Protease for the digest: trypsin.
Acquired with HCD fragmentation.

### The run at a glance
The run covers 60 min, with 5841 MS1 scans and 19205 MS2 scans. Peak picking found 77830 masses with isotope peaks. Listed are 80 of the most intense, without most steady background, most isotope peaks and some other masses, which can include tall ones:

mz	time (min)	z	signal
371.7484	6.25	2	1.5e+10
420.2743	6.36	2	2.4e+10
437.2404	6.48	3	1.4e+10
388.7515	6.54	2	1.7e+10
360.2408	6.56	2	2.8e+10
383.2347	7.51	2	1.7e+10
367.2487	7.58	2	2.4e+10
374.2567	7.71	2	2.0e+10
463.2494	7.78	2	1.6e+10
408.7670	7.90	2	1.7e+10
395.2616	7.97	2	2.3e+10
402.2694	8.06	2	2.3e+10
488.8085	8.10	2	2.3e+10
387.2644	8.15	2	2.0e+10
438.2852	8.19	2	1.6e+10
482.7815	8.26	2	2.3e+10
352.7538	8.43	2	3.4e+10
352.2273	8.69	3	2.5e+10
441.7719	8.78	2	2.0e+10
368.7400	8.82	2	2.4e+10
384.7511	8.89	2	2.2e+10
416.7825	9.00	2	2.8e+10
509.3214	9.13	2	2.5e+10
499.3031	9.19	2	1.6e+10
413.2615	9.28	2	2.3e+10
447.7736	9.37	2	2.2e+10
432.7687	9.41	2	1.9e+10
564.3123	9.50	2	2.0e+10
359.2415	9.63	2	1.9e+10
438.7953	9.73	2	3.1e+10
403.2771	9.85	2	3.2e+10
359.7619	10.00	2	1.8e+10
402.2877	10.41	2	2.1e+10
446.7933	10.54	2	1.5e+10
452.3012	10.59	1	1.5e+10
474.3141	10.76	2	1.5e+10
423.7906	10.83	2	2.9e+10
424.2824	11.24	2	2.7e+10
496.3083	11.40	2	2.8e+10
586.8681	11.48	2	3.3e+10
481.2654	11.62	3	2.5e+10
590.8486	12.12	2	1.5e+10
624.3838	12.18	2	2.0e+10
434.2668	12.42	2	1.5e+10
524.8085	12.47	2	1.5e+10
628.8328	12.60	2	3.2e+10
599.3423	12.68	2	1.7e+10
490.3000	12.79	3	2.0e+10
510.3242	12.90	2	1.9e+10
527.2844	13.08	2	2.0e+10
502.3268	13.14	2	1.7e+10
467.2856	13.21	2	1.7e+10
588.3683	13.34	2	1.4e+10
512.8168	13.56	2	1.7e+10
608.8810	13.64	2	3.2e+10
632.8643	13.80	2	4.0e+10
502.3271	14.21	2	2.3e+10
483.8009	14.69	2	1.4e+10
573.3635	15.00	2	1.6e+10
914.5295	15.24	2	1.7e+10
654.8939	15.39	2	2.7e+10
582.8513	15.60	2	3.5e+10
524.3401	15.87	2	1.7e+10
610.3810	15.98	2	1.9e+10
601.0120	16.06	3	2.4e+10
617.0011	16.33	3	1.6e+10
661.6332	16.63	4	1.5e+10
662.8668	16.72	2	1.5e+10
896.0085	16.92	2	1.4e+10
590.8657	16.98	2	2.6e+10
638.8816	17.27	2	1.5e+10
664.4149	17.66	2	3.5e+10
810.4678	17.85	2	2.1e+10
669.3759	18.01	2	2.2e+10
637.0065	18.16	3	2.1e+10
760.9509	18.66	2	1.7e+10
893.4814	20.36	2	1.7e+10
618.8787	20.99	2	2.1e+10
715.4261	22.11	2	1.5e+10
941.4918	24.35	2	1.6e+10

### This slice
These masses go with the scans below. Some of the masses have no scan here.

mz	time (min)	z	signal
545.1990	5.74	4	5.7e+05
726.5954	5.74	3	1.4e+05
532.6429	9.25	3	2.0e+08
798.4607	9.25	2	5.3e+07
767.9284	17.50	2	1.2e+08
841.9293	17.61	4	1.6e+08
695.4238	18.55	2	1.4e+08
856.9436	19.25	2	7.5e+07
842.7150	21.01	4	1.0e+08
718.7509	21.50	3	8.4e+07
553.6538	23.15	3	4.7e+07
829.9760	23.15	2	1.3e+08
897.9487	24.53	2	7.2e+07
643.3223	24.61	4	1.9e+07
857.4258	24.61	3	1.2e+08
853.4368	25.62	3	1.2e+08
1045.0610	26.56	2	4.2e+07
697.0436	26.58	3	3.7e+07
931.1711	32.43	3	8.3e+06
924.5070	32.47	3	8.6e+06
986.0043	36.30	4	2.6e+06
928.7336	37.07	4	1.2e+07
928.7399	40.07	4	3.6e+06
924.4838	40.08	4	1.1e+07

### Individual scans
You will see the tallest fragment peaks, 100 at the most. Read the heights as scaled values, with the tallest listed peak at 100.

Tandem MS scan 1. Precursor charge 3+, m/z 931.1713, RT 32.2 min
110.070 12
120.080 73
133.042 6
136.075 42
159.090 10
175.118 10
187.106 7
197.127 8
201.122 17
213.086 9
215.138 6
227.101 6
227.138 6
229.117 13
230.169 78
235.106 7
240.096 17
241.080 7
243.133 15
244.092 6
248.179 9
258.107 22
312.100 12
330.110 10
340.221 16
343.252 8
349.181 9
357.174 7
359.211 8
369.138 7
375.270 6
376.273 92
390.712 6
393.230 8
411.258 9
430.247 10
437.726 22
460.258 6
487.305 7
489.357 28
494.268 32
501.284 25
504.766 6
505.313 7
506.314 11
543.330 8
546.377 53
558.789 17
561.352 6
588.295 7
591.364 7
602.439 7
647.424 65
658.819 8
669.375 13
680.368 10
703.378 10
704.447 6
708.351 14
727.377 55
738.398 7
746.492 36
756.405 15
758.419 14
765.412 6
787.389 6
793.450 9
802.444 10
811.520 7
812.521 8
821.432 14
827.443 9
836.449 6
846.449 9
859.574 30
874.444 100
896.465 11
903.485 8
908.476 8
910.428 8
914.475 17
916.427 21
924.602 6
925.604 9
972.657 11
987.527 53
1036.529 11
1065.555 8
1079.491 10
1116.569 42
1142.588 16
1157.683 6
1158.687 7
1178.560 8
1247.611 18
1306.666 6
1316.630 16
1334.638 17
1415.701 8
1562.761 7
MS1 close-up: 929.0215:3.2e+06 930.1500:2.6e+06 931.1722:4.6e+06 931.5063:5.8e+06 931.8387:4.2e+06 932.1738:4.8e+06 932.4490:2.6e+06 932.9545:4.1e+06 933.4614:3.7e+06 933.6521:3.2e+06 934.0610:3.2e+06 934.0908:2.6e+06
Peptide: [TMT6plex]-AEAPEFIEMSVEQEILVTGIK[TMT6plex] (confidence 0.99)
What each peak is:
mz,ion
120.080,immonium F
187.106,SV internal
201.122,VT internal
215.138,IE-CO internal
227.101,PE internal
229.117,VE internal
230.169,whole tag
240.096,EQ-H2O internal
243.133,IE internal
258.107,EQ internal
357.174,VEQ internal
376.273,y1+
430.247,b2+
489.357,y2+
501.284,b3+
546.377,y3+
647.424,y4+
727.377,b5+
746.492,y5+
846.449,a6+
859.574,y6+
874.444,b6+
972.657,y7+
987.527,b7+
1116.569,b8+
1247.611,b9+
1316.630,b10-H2O+
1334.638,b10+
1415.701,b11-H2O+
1562.761,b12+

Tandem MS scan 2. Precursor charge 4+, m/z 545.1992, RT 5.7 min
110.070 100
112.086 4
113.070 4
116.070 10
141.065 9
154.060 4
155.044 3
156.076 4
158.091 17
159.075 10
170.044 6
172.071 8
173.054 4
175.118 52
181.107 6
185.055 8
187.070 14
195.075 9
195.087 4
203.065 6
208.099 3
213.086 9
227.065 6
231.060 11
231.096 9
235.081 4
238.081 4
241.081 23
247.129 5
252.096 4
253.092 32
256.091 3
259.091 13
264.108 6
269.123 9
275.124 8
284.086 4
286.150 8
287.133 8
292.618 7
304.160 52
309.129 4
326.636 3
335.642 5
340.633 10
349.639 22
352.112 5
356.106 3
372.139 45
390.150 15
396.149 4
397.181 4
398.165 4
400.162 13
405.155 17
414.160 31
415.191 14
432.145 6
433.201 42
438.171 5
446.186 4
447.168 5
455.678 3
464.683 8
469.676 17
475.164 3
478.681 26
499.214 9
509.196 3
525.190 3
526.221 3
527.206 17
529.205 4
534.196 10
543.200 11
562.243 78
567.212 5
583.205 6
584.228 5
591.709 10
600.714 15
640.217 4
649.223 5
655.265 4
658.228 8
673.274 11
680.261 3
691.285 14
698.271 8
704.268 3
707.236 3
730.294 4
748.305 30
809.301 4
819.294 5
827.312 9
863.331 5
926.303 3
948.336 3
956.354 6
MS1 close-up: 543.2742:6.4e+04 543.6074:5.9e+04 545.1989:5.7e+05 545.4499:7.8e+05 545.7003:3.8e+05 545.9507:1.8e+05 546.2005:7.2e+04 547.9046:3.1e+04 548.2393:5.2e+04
Peptide: HDHHGNEEEDDDGEEEER (confidence 0.99)
What each peak is:
mz,ion
110.070,immonium H
112.086,immonium R-NH3
158.091,y1-NH3+
159.075,GE-CO internal
172.071,GN internal
173.054,DG internal
175.118,y1+
187.070,GE internal
195.087,HG internal
203.065,DD-CO internal
208.099,y3-H2O++
231.060,DD internal
231.096,EE-CO internal
235.081,b2-H2O+
241.081,EE-H2O internal
247.129,HH-CO internal
253.092,b2+
259.091,EE internal
264.108,b4++
275.124,HH internal
286.150,y2-H2O+
287.133,y2-NH3+
292.618,b5++
304.160,y2+
309.129,HGN internal
340.633,b6-H2O++
349.639,b6++
372.139,b3-H2O+
390.150,b3+
405.155,b7-H2O++
414.160,b7++
415.191,y3-H2O+
433.201,y3+
438.171,HGNE internal
446.186,HHGN internal
447.168,DHHG internal
469.676,b8-H2O++
478.681,b8++
499.214,a4+
509.196,b4-H2O+
527.206,b4+
534.196,b9-H2O++
543.200,b9++
562.243,y4+
584.228,b5+
591.709,b10-H2O++
600.714,b10++
649.223,b11-H2O++
658.228,b11++
673.274,y5-H2O+
680.261,b6-H2O+
691.285,y5+
698.271,b6+
730.294,y6-H2O+
748.305,y6+
809.301,b7-H2O+
827.312,b7+
863.331,y7+
956.354,b8+

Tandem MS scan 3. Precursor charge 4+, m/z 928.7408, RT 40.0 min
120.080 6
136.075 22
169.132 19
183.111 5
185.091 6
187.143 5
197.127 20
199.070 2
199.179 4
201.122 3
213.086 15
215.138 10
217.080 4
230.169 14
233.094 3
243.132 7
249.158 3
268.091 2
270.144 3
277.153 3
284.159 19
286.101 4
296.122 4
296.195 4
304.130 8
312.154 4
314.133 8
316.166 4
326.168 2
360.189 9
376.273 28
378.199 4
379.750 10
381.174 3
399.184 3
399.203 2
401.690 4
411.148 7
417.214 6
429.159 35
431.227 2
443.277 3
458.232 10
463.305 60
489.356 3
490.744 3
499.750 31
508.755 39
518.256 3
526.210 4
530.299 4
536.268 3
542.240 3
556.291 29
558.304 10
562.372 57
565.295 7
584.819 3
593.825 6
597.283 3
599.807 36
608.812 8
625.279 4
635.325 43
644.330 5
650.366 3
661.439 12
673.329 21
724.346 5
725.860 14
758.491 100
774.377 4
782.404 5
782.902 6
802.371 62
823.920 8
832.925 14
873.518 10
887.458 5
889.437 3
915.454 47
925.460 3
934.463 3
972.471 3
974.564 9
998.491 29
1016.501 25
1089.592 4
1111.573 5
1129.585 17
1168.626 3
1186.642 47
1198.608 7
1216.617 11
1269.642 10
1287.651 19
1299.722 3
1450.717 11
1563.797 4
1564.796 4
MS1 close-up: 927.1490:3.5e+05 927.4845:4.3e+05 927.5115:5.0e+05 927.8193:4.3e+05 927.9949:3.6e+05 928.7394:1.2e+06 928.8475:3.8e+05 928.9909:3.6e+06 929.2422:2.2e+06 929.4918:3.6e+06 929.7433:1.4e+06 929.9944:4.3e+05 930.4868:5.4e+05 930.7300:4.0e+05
Peptide: [TMT6plex]-GGVDDEITLSAYITM[Oxidation]ALLESSLPDTDPVVSK[TMT6plex] at M+1 (confidence 0.90)
What each peak is:
mz,ion
136.075,immonium Y
169.132,PV-CO internal
183.111,LS-H2O internal
185.091,PD-CO internal
187.143,IT-CO internal
197.127,PV internal
199.070,ES-H2O internal
201.122,LS internal
213.086,PD internal
215.138,IT internal
217.080,ES internal
230.169,whole tag
243.132,EI internal
249.158,YI-CO internal
277.153,YI internal
296.122,PDT-H2O internal
296.195,PVV internal
312.154,DPV internal
314.133,PDT internal
326.168,LPD internal
360.189,YIT-H2O internal
376.273,y1+
378.199,YIT internal
379.750,y5++
429.159,PDTD internal
443.277,b3+
463.305,y2+
526.210,PDTDP internal
558.304,b4+
562.372,y3+
584.819,y9-H2O++
593.825,y9++
625.279,PDTDPV internal
650.366,y10++
661.439,y4+
673.329,b5+
758.491,y5+
774.377,a6+
802.371,b6+
873.518,y6+
887.458,a7+
915.454,b7+
974.564,y7+
998.491,b8-H2O+
1016.501,b8+
1089.592,y8+
1111.573,b9-H2O+
1129.585,b9+
1168.626,y9-H2O+
1186.642,y9+
1198.608,b10-H2O+
1216.617,b10+
1269.642,b11-H2O+
1287.651,b11+
1299.722,y10+
1450.717,b12+
1563.797,b13+
1564.796,b13+ isotope

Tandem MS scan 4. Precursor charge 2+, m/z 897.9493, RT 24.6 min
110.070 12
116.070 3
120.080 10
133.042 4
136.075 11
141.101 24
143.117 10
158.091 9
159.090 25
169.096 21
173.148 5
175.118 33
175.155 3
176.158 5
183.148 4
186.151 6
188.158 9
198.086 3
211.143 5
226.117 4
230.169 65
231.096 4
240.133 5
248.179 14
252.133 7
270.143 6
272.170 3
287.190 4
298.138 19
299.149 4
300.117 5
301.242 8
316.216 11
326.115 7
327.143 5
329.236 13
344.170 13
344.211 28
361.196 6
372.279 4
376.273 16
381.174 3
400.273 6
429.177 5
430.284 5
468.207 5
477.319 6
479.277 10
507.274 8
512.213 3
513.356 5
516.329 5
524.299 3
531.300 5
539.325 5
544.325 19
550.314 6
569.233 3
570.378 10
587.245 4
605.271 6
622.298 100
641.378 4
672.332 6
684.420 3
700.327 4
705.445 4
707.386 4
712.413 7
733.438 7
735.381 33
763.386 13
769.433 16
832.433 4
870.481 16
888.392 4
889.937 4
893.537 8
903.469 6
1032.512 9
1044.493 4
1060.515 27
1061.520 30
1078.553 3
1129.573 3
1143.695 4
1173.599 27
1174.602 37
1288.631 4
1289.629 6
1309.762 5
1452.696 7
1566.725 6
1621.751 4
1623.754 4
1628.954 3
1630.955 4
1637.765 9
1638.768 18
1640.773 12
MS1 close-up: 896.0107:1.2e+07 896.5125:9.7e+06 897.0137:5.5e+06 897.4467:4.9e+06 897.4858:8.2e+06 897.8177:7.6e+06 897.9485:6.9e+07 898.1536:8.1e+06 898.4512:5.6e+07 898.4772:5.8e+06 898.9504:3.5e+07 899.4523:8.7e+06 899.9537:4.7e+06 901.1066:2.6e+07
Peptide: [TMT6plex]-NYDIPAEMTGLWR (confidence 0.99)
What each peak is:
mz,ion
136.075,immonium Y
158.091,y1-NH3+
159.090,immonium W
175.118,y1+
230.169,whole tag
298.138,PAE internal
316.216,a1+
344.170,y2-NH3+
344.211,b1+
361.196,y2+
429.177,PAEM internal
479.277,a2+
507.274,b2+
531.300,y4+
587.245,PAEMTG internal
605.271,b3-NH3+
622.298,b3+
707.386,a4+
735.381,b4+
763.386,y6+
832.433,b5+
903.469,b6+
1032.512,b7+
1060.515,y9+
1061.520,y9+ isotope
1173.599,y10+
1174.602,y10+ isotope
1288.631,y11+
1289.629,y11+ isotope

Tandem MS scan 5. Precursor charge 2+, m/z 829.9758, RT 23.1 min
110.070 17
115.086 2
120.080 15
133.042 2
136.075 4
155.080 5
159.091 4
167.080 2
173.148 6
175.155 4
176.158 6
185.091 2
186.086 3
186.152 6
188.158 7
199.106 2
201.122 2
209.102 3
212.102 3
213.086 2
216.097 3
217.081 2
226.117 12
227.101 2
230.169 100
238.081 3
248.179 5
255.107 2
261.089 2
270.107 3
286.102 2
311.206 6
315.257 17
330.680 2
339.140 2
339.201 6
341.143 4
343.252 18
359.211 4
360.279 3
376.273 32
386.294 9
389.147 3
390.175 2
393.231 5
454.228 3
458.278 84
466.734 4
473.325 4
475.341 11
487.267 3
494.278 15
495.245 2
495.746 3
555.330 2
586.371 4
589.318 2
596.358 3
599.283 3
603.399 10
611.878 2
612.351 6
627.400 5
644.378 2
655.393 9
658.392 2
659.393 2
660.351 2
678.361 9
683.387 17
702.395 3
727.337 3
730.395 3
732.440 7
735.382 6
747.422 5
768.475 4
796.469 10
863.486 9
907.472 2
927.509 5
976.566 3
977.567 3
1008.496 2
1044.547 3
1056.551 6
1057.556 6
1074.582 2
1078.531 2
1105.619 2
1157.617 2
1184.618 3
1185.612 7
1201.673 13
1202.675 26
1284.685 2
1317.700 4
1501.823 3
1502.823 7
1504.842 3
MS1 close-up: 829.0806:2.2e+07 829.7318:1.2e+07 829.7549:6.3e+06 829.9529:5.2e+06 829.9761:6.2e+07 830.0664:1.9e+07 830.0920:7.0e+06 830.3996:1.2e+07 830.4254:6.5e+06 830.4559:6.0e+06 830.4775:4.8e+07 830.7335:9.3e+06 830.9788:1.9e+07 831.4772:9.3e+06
Peptide: [TMT6plex]-LDPGAIMEQVK[TMT6plex] (confidence 0.99)
What each peak is:
mz,ion
226.117,PGA internal
230.169,whole tag
270.107,DPG internal
315.257,a1+
339.201,PGAI internal
341.143,DPGA internal
343.252,b1+
376.273,y1+
389.147,MEQ internal
458.278,b2+
475.341,y2+
555.330,b3+
586.371,y3-NH3+
599.283,PGAIME internal
603.399,y3+
612.351,b4+
655.393,a5+
683.387,b5+
732.440,y4+
768.475,a6+
796.469,b6+
863.486,y5+
927.509,b7+
976.566,y6+
977.567,y6+ isotope
1056.551,b8+
1057.556,b8+ isotope
1184.618,b9+
1201.673,y9+

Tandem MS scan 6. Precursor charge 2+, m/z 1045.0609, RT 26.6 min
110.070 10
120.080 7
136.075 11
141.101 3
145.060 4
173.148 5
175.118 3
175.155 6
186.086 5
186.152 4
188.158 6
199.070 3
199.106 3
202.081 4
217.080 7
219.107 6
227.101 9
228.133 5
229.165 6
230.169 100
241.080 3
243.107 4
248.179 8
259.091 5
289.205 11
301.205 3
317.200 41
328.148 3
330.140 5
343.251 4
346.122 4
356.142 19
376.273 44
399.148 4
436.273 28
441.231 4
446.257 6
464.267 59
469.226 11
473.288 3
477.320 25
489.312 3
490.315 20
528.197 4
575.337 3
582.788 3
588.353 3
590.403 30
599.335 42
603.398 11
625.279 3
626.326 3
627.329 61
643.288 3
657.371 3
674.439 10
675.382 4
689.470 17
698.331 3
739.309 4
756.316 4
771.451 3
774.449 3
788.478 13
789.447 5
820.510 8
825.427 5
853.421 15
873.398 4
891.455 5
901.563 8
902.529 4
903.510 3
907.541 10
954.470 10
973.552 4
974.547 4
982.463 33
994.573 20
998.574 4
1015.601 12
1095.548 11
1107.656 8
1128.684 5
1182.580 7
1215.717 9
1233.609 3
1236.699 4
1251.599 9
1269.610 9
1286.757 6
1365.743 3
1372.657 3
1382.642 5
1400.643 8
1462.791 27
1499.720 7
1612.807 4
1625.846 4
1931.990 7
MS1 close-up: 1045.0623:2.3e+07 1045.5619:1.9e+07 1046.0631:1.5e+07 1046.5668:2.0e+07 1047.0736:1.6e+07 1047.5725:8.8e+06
Peptide: [TMT6plex]-SFYPEEISSMVLTK[TMT6plex] (confidence 0.99)
What each peak is:
mz,ion
120.080,immonium F
136.075,immonium Y
199.106,PE-CO internal
227.101,PE internal
230.169,whole tag
241.080,EE-H2O internal
259.091,EE internal
289.205,a1+
317.200,b1+
356.142,PEE internal
376.273,y1+
436.273,a2+
446.257,b2-H2O+
464.267,b2+
469.226,PEEI internal
477.320,y2+
590.403,y3+
599.335,a3+
627.329,b3+
643.288,PEEISS internal
689.470,y4+
820.510,y5+
825.427,a5+
853.421,b5+
907.541,y6+
954.470,a6+
982.463,b6+
994.573,y7+
1095.548,b7+
1107.656,y8+
1182.580,b8+
1236.699,y9+
1251.599,b9-H2O+
1269.610,b9+
1365.743,y10+
1372.657,a10+
1382.642,b10-H2O+
1400.643,b10+
1462.791,y11+
1499.720,b11+
1612.807,b12+
1625.846,y12+

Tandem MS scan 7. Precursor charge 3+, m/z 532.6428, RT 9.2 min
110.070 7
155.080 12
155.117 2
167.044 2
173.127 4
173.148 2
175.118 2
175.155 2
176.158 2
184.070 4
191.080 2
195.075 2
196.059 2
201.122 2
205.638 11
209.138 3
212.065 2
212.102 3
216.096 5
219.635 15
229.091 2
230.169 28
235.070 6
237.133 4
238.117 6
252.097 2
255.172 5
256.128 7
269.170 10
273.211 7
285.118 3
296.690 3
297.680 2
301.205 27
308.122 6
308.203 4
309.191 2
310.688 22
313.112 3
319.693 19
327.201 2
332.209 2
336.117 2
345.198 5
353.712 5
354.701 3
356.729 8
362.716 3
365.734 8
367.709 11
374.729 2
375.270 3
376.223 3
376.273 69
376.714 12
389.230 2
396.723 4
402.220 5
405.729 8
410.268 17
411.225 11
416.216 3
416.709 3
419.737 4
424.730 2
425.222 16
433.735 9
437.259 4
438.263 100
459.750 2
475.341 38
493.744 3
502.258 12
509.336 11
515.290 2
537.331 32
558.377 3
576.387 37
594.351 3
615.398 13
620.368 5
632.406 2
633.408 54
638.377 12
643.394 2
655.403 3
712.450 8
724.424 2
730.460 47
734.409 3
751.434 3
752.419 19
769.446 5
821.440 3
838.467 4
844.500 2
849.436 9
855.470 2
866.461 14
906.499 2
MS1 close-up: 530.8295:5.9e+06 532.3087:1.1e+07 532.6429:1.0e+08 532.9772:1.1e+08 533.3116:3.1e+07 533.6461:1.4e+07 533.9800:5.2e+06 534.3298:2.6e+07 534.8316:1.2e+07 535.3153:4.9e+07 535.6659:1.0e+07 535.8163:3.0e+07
Peptide: [TMT6plex]-AHVTNNPGTVK[TMT6plex] (confidence 0.99)
What each peak is:
mz,ion
110.070,immonium H
155.080,PG internal
173.127,VT-CO internal
201.122,VT internal
209.138,HV-CO internal
212.102,NP internal
216.096,TN internal
219.635,b2++
229.091,NN internal
230.169,whole tag
237.133,HV internal
238.117,PGT-H2O internal
256.128,PGT internal
269.170,b3++
273.211,a1+
301.205,b1+
308.203,y4-H2O++
310.688,b4-H2O++
319.693,b4++
356.729,y5-H2O++
365.734,y5++
367.709,b5-H2O++
376.273,y1+
376.714,b5++
410.268,a2+
424.730,b6-H2O++
425.222,b6-NH3++
433.735,b6++
438.263,b2+
475.341,y2+
502.258,b8-NH3++
509.336,a3+
537.331,b3+
558.377,y3-H2O+
576.387,y3+
615.398,y4-H2O+
620.368,b4-H2O+
633.408,y4+
638.377,b4+
712.450,y5-H2O+
724.424,a5+
730.460,y5+
734.409,b5-H2O+
752.419,b5+
838.467,a6+
844.500,y6+
849.436,b6-NH3+
866.461,b6+

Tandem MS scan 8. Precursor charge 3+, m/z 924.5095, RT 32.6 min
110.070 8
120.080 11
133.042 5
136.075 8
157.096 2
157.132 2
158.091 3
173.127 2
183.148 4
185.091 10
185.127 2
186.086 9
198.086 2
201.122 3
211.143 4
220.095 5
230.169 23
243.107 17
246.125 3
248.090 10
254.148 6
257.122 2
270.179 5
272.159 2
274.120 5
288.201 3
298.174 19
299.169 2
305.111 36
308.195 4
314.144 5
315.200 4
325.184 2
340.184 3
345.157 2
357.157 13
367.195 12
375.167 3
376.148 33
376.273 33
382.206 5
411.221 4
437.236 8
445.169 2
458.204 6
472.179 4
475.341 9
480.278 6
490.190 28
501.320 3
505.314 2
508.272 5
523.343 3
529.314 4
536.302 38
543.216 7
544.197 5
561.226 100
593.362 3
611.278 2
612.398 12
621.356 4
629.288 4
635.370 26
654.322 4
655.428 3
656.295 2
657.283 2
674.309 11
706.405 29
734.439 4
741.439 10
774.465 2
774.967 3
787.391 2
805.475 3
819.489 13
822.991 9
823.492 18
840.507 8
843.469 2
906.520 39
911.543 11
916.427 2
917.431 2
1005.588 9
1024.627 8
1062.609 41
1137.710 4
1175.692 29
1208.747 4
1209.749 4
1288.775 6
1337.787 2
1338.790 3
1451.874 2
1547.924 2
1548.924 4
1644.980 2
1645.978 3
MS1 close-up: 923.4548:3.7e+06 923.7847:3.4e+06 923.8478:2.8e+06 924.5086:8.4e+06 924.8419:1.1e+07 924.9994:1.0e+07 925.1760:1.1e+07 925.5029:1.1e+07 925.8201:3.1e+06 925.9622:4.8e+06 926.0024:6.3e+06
Peptide: [Acetyl]-AALC[Carbamidomethyl]LTVNAGNPPLEALLAVEHVK[TMT6plex] (confidence 0.99)
What each peak is:
mz,ion
110.070,immonium H
133.042,immonium C(cam)
157.096,a2+
185.091,b2+
230.169,whole tag
243.107,NAG internal
270.179,a3+
298.174,b3+
308.195,PPL internal
340.184,PLE internal
345.157,ALC[Carbamidomethyl] internal
357.157,C[Carbamidomethyl]LT-H2O internal
375.167,C[Carbamidomethyl]LT internal
376.273,y1+
411.221,PLEA internal
437.236,PPLE internal
458.204,b4+
475.341,y2+
508.272,PPLEA internal
612.398,y3+
621.356,PPLEAL internal
654.322,b6-H2O+
741.439,y4+
774.465,y12++
774.967,y12++ isotope
822.991,y13++
823.492,y13++ isotope
840.507,y5+
911.543,y6+
1024.627,y7+
1137.710,y8+
1208.747,y9+
1209.749,y9+ isotope
1337.787,y10+
1338.790,y10+ isotope
1547.924,y12+
1548.924,y12+ isotope
1644.980,y13+
1645.978,y13+ isotope

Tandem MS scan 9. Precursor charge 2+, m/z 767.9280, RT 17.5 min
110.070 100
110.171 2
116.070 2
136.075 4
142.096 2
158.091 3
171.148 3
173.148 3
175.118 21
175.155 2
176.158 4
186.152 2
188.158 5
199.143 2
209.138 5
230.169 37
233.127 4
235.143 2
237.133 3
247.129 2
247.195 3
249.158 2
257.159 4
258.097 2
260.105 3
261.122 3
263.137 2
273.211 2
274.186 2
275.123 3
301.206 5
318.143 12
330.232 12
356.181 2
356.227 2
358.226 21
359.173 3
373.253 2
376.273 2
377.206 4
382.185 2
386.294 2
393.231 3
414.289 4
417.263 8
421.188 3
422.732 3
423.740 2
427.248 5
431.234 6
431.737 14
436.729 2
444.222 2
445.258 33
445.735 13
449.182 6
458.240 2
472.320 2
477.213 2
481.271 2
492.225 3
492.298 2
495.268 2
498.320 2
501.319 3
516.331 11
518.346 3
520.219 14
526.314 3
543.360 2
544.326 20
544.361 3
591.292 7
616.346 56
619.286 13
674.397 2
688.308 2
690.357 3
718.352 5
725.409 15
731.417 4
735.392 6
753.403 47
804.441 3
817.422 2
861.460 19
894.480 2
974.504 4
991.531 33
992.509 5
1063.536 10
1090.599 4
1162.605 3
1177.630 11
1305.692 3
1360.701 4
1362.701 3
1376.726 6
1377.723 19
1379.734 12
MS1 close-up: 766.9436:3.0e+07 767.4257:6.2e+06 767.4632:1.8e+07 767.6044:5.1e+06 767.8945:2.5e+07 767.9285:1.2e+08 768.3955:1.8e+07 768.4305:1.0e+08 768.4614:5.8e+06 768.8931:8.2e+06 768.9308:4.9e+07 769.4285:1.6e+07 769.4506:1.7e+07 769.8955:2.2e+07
Peptide: [TMT6plex]-QSVPYGMAVVVR (confidence 0.99)
What each peak is:
mz,ion
136.075,immonium Y
158.091,y1-NH3+
175.118,y1+
230.169,whole tag
257.159,y2-NH3+
260.105,GMA internal
274.186,y2+
318.143,PYG internal
330.232,a1+
356.227,y3-NH3+
358.226,b1+
359.173,GMAV internal
373.253,y3+
417.263,a2+
427.248,b2-H2O+
445.258,b2+
449.182,PYGM internal
472.320,y4+
516.331,a3+
520.219,PYGMA internal
526.314,b3-H2O+
543.360,y5+
544.326,b3+
619.286,PYGMAV internal
674.397,y6+
731.417,y7+
804.441,b5+
861.460,b6+
894.480,y8+
991.531,y9+
992.509,b7+
1063.536,b8+
1090.599,y10+
1162.605,b9+
1177.630,y11+

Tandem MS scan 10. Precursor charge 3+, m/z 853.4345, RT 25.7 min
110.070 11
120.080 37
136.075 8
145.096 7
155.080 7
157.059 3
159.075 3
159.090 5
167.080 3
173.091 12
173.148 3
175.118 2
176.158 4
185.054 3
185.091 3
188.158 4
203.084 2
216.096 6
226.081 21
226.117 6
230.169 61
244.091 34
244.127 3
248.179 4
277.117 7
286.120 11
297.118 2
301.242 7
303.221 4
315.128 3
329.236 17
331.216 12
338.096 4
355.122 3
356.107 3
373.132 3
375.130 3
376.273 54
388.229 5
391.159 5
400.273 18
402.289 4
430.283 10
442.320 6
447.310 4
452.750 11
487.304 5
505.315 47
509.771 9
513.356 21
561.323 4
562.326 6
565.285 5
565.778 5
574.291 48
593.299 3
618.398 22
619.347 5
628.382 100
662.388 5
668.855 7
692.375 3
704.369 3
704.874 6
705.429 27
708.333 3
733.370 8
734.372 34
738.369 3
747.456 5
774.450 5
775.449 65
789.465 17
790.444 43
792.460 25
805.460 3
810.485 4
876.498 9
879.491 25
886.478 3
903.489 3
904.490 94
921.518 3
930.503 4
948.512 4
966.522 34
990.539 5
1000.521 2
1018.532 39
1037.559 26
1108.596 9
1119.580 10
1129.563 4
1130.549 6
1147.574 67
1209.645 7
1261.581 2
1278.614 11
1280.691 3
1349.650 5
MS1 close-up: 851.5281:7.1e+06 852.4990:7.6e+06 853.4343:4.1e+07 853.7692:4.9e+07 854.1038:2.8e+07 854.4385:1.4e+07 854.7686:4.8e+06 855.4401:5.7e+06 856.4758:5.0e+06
Peptide: [TMT6plex]-VALDFENEMATAASSSSLEK[TMT6plex] (confidence 0.99)
What each peak is:
mz,ion
120.080,immonium F
145.096,AT-CO internal
155.080,AT-H2O internal
159.075,AS internal
173.091,AT internal
203.084,MA internal
216.096,EN-CO internal
226.081,EN-H2O internal
226.117,ATA-H2O internal
230.169,whole tag
244.091,EN internal
244.127,ATA internal
277.117,FE internal
301.242,a1+
329.236,b1+
355.122,ENE-H2O internal
373.132,ENE internal
375.130,NEM internal
376.273,y1+
391.159,FEN internal
400.273,b2+
487.304,y2-H2O+
505.315,y2+
513.356,b3+
618.398,y3+
628.382,b4+
705.429,y4+
747.456,a5+
774.450,y5-H2O+
775.449,b5+
792.460,y5+
876.498,a6+
879.491,y6+
886.478,b6-H2O+
904.490,b6+
948.512,y7-H2O+
966.522,y7+
990.539,a7+
1000.521,b7-H2O+
1018.532,b7+
1037.559,y8+
1108.596,y9+
1119.580,a8+
1129.563,b8-H2O+
1130.549,b8-NH3+
1147.574,b8+
1209.645,y10+
1261.581,b9-NH3+
1278.614,b9+
1280.691,y11+
1349.650,b10+

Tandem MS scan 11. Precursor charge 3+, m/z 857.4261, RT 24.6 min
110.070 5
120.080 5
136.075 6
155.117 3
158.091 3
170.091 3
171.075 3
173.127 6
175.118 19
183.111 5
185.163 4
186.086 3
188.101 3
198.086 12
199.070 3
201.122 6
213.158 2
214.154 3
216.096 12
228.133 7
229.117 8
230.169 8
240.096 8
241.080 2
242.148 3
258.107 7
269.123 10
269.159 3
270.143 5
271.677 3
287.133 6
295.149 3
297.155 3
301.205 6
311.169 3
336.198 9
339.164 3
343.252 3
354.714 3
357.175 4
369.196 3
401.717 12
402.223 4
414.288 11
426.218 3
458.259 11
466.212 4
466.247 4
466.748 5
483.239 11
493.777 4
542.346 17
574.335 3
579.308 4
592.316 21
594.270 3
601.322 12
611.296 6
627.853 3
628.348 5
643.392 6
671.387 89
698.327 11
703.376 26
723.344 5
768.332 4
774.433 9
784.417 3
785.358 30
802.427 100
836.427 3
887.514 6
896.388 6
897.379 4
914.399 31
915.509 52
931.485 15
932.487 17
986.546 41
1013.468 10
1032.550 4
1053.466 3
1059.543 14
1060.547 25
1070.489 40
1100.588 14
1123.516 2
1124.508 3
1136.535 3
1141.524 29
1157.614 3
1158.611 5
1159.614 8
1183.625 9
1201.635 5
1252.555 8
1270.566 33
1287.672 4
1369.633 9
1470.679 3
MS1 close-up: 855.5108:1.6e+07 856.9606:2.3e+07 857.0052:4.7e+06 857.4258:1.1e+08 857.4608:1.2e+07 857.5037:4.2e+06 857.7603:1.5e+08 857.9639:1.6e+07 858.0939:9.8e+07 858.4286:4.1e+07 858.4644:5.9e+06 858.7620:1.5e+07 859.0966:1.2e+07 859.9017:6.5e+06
Peptide: [TMT6plex]-ALQEMLANTVEAGVESSQGGGHR (confidence 0.99)
What each peak is:
mz,ion
110.070,immonium H
158.091,y1-NH3+
173.127,TV-CO internal
175.118,y1+
183.111,TV-H2O internal
186.086,AN internal
188.101,NT-CO internal
198.086,NT-H2O internal
201.122,TV internal
214.154,LQ-CO internal
216.096,NT internal
228.133,AGV internal
229.117,VE internal
230.169,whole tag
240.096,QE-H2O internal
242.148,LQ internal
258.107,QE internal
269.123,ANT-H2O internal
287.133,ANT internal
295.149,y2-NH3+
301.205,b1+
357.175,VEAG internal
369.196,y3+
414.288,b2+
426.218,y4+
466.212,y5-NH3+
483.239,y5+
542.346,b3+
594.270,y6-NH3+
611.296,y6+
643.392,a4+
671.387,b4+
698.327,y7+
768.332,y8-NH3+
774.433,a5+
784.417,b5-H2O+
785.358,y8+
802.427,b5+
887.514,a6+
896.388,y9-H2O+
897.379,y9-NH3+
914.399,y9+
915.509,b6+
986.546,b7+
1013.468,y10+
1053.466,y11-NH3+
1070.489,y11+
1100.588,b8+
1123.516,y12-H2O+
1124.508,y12-NH3+
1141.524,y12+
1183.625,b9-H2O+
1201.635,b9+
1252.555,y13-H2O+
1270.566,y13+
1369.633,y14+
1470.679,y15+

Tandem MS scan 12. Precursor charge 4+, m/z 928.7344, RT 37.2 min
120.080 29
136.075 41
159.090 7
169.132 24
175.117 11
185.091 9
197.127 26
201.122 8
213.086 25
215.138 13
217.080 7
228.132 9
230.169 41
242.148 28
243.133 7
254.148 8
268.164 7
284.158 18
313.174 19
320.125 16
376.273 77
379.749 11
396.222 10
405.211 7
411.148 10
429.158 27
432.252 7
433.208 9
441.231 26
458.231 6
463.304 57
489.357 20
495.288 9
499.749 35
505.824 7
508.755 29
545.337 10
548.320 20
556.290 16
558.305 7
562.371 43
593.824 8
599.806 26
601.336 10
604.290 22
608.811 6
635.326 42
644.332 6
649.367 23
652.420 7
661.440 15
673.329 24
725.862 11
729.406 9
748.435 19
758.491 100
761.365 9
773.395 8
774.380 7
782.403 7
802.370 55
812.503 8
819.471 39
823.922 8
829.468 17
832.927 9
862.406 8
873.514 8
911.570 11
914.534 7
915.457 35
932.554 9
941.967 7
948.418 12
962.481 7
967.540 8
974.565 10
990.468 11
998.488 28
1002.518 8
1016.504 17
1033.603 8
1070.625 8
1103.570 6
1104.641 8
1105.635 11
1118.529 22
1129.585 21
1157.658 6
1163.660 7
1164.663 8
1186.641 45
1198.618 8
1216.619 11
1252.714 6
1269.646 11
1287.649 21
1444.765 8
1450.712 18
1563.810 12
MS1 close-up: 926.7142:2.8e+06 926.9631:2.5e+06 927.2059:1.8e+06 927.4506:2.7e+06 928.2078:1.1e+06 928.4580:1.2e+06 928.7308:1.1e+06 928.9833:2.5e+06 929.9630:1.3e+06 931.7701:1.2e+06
Peptide: [TMT6plex]-GGVDDEITLSAYITM[Oxidation]ALLESSLPDTDPVVSK[TMT6plex] at M+1 (confidence 0.99)
What each peak is:
mz,ion
136.075,immonium Y
230.169,whole tag
320.125,TM[Oxidation]A internal
376.273,y1+
379.749,y5++
429.158,PDTD internal
433.208,ITM[Oxidation]A internal
463.304,y2+
558.305,b4+
562.371,y3+
593.824,y9++
661.440,y4+
673.329,b5+
758.491,y5+
774.380,a6+
802.370,b6+
873.514,y6+
915.457,b7+
974.565,y7+
998.488,b8-H2O+
1016.504,b8+
1129.585,b9+
1186.641,y9+
1216.619,b10+
1269.646,b11-H2O+
1287.649,b11+
1450.712,b12+
1563.810,b13+

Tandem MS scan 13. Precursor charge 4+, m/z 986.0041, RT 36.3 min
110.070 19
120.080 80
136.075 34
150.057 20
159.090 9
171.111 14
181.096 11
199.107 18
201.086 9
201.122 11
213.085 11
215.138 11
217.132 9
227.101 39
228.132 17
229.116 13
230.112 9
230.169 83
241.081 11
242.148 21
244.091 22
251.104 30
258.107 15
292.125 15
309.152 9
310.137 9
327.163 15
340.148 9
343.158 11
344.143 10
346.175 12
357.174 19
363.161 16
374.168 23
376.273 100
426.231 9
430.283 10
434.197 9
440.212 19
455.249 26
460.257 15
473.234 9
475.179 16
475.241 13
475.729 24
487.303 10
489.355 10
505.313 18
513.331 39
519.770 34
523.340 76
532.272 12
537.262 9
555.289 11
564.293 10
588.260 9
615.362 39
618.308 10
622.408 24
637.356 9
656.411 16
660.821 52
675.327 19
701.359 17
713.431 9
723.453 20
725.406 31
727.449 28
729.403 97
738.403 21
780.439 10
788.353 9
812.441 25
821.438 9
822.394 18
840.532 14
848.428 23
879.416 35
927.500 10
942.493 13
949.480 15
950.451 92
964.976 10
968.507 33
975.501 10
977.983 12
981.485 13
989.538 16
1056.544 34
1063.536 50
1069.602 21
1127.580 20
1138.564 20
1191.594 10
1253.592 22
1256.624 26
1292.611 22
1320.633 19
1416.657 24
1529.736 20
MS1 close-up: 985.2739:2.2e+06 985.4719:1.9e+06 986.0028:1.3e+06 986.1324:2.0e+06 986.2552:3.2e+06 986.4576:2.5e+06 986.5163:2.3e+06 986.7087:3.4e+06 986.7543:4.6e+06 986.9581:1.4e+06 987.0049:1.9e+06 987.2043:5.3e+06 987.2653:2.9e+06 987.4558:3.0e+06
Peptide: [TMT6plex]-EC[Carbamidomethyl]VGFGALQEVAVGLVQPASAVLYDYYSPDHK[TMT6plex] (confidence 0.99)
What each peak is:
mz,ion
110.070,immonium H
120.080,immonium F
136.075,immonium Y
228.132,AVG internal
230.112,ASA internal
230.169,whole tag
242.148,GAL internal
327.163,PASA internal
357.174,QEV internal
376.273,y1+
426.231,PASAV internal
513.331,y2+
618.308,b3+
675.327,b4+
725.406,y4+
812.441,y5+
822.394,b5+
879.416,b6+
950.451,b7+
975.501,y6+
977.983,y15++
1063.536,b8+
1138.564,y7+
1191.594,b9+
1253.592,y8+
1320.633,b10+
1416.657,y9+
1529.736,y10+

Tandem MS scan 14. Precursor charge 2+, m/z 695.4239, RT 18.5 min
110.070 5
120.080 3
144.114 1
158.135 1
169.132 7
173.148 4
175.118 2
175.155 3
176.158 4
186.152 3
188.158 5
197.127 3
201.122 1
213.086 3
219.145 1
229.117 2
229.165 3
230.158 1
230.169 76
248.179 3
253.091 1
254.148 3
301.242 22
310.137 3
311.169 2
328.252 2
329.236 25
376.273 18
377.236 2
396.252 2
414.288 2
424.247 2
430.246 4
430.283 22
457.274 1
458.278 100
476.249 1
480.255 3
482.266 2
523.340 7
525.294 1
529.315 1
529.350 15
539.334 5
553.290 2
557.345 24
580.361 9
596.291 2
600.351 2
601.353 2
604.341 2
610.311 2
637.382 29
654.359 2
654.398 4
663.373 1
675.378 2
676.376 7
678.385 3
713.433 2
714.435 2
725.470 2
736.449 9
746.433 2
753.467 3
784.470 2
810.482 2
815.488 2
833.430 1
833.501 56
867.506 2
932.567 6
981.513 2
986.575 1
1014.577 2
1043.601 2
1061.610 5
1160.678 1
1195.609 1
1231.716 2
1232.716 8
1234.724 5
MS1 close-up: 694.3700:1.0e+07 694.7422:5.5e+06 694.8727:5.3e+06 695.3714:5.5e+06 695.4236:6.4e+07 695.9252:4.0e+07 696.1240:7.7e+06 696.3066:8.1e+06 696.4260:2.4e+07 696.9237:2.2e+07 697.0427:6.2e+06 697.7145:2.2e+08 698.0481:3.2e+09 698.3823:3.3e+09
Peptide: [TMT6plex]-VEVPVGGFK[TMT6plex] (confidence 0.99)
What each peak is:
mz,ion
120.080,immonium F
169.132,VP-CO internal
197.127,VP internal
201.122,EV-CO internal
229.117,EV internal
230.169,whole tag
254.148,PVG internal
301.242,a1+
311.169,PVGG internal
329.236,b1+
376.273,y1+
430.283,a2+
458.278,b2+
523.340,y2+
529.350,a3+
539.334,b3-H2O+
557.345,b3+
580.361,y3+
637.382,y4+
654.398,b4+
725.470,a5+
736.449,y5+
753.467,b5+
810.482,b6+
833.501,y6+
867.506,b7+
932.567,y7+
986.575,a8+
1014.577,b8+
1043.601,y8-H2O+
1061.610,y8+

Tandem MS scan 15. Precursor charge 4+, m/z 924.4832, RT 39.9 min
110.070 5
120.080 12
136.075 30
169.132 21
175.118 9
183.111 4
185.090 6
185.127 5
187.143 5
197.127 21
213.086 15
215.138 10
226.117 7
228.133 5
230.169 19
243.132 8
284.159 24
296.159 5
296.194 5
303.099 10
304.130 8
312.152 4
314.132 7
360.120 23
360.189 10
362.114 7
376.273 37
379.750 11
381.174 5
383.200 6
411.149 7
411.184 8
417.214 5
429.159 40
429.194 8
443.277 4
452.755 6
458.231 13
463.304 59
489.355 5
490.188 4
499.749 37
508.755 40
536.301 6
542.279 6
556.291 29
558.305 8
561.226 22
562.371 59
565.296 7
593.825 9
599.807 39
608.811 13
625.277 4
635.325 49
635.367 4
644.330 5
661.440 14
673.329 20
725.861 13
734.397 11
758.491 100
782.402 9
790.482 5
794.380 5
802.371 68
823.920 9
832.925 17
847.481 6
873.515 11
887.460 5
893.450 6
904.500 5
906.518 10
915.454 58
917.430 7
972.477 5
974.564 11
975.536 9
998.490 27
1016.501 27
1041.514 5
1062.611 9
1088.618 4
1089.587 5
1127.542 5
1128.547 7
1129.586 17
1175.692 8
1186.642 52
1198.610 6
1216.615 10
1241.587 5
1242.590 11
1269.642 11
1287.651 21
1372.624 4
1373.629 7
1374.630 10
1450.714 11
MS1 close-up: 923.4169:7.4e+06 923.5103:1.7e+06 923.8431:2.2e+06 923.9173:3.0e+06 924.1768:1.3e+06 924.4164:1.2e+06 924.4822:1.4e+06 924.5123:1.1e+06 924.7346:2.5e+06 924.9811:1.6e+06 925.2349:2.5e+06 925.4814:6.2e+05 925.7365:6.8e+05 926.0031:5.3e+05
Peptide: [TMT6plex]-GGVDDEITLSAYITMALLESSLPDTDPVVSK[TMT6plex] (confidence 0.99)
What each peak is:
mz,ion
136.075,immonium Y
169.132,PV-CO internal
185.090,PD-CO internal
185.127,AL internal
187.143,IT-CO internal
197.127,PV internal
213.086,PD internal
215.138,IT internal
230.169,whole tag
243.132,EI internal
296.194,PVV internal
304.130,TMA internal
312.152,DPV internal
314.132,PDT internal
376.273,y1+
379.750,y5++
417.214,ITMA internal
429.159,PDTD internal
443.277,b3+
463.304,y2+
558.305,b4+
562.371,y3+
593.825,y9++
625.277,PDTDPV internal
661.440,y4+
673.329,b5+
758.491,y5+
802.371,b6+
873.515,y6+
887.460,a7+
915.454,b7+
974.564,y7+
998.490,b8-H2O+
1016.501,b8+
1089.587,y8+
1129.586,b9+
1186.642,y9+
1198.610,b10-H2O+
1216.615,b10+
1269.642,b11-H2O+
1287.651,b11+
1450.714,b12+

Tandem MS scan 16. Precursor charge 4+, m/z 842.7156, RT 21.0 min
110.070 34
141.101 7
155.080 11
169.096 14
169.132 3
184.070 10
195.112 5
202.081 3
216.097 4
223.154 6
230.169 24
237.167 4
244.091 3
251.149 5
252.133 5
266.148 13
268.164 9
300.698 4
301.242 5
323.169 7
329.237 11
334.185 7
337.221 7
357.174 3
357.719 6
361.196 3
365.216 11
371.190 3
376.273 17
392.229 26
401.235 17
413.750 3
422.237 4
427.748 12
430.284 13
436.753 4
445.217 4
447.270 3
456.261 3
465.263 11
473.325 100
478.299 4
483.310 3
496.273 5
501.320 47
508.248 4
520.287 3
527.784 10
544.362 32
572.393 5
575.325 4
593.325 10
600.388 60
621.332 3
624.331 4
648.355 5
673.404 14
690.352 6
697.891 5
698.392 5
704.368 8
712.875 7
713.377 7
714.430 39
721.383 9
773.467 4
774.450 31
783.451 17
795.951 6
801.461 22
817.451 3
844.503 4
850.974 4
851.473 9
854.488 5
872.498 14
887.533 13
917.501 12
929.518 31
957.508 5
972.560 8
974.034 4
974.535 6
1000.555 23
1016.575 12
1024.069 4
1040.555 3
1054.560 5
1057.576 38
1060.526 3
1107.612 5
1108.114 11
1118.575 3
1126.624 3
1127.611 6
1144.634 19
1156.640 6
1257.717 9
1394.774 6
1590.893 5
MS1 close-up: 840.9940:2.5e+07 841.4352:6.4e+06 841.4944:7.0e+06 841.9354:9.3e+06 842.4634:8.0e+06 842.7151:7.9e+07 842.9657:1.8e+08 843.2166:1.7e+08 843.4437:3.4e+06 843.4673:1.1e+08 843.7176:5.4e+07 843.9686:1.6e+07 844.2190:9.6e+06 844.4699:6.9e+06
Peptide: [TMT6plex]-VTAVNSAGAGPPAVLDQPVHIQEITEAPK[TMT6plex] (confidence 0.99)
What each peak is:
mz,ion
110.070,immonium H
141.101,PA-CO internal
155.080,GP internal
169.096,PA internal
184.070,NS-H2O internal
195.112,PP internal
202.081,NS internal
216.097,SAG internal
223.154,HI-CO internal
230.169,whole tag
237.167,y2++
244.091,DQ internal
251.149,HI internal
252.133,GPP internal
266.148,PPA internal
268.164,PAV internal
301.242,a1+
323.169,AGPP internal
329.237,b1+
334.185,PVH internal
357.174,LDQ internal
365.216,PPAV internal
371.190,IQE internal
376.273,y1+
430.284,b2+
447.270,PVHI internal
473.325,y2+
478.299,PPAVL internal
483.310,b3-H2O+
496.273,PAVLD internal
501.320,b3+
508.248,HIQE internal
544.362,y3+
572.393,a4+
575.325,PVHIQ internal
593.325,PPAVLD internal
600.388,b4+
624.331,PAVLDQ internal
673.404,y4+
697.891,y10++
698.392,y10++ isotope
704.368,PVHIQE internal
714.430,b5+
773.467,a6+
774.450,y5+
783.451,b6-H2O+
795.951,y12++
801.461,b6+
844.503,a7+
850.974,y13-H2O++
851.473,y13-NH3++
854.488,b7-H2O+
872.498,b7+
887.533,y6+
917.501,y14++
929.518,b8+
972.560,a9+
974.034,y15++
974.535,y15++ isotope
1000.555,b9+
1016.575,y7+
1040.555,b10-NH3+
1057.576,b10+
1107.612,y18++
1108.114,y18++ isotope
1126.624,y8-H2O+
1127.611,y8-NH3+
1144.634,y8+
1257.717,y9+
1394.774,y10+
1590.893,y12+

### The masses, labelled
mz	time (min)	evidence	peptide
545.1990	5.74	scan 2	HDHHGNEEEDDDGEEEER
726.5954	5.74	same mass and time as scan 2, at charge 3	HDHHGNEEEDDDGEEEER
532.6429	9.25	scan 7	[TMT6plex]-AHVTNNPGTVK[TMT6plex]
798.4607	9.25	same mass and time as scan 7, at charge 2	[TMT6plex]-AHVTNNPGTVK[TMT6plex]
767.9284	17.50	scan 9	[TMT6plex]-QSVPYGMAVVVR
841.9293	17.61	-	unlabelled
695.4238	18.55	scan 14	[TMT6plex]-VEVPVGGFK[TMT6plex]
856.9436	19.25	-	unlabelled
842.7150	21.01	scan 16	[TMT6plex]-VTAVNSAGAGPPAVLDQPVHIQEITEAPK[TMT6plex]
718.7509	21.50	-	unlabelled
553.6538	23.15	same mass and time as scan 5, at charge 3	[TMT6plex]-LDPGAIMEQVK[TMT6plex]
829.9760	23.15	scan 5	[TMT6plex]-LDPGAIMEQVK[TMT6plex]
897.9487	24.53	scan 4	[TMT6plex]-NYDIPAEMTGLWR
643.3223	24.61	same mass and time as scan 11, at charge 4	[TMT6plex]-ALQEMLANTVEAGVESSQGGGHR
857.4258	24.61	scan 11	[TMT6plex]-ALQEMLANTVEAGVESSQGGGHR
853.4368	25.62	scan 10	[TMT6plex]-VALDFENEMATAASSSSLEK[TMT6plex]
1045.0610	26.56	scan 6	[TMT6plex]-SFYPEEISSMVLTK[TMT6plex]
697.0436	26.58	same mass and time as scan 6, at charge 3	[TMT6plex]-SFYPEEISSMVLTK[TMT6plex]
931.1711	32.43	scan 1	[TMT6plex]-AEAPEFIEMSVEQEILVTGIK[TMT6plex]
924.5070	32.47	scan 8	[Acetyl]-AALC[Carbamidomethyl]LTVNAGNPPLEALLAVEHVK[TMT6plex]
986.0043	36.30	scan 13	[TMT6plex]-EC[Carbamidomethyl]VGFGALQEVAVGLVQPASAVLYDYYSPDHK[TMT6plex]
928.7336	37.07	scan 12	[TMT6plex]-GGVDDEITLSAYITM[Oxidation]ALLESSLPDTDPVVSK[TMT6plex] at M+1
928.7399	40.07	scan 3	[TMT6plex]-GGVDDEITLSAYITM[Oxidation]ALLESSLPDTDPVVSK[TMT6plex] at M+1
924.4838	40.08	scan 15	[TMT6plex]-GGVDDEITLSAYITMALLESSLPDTDPVVSK[TMT6plex]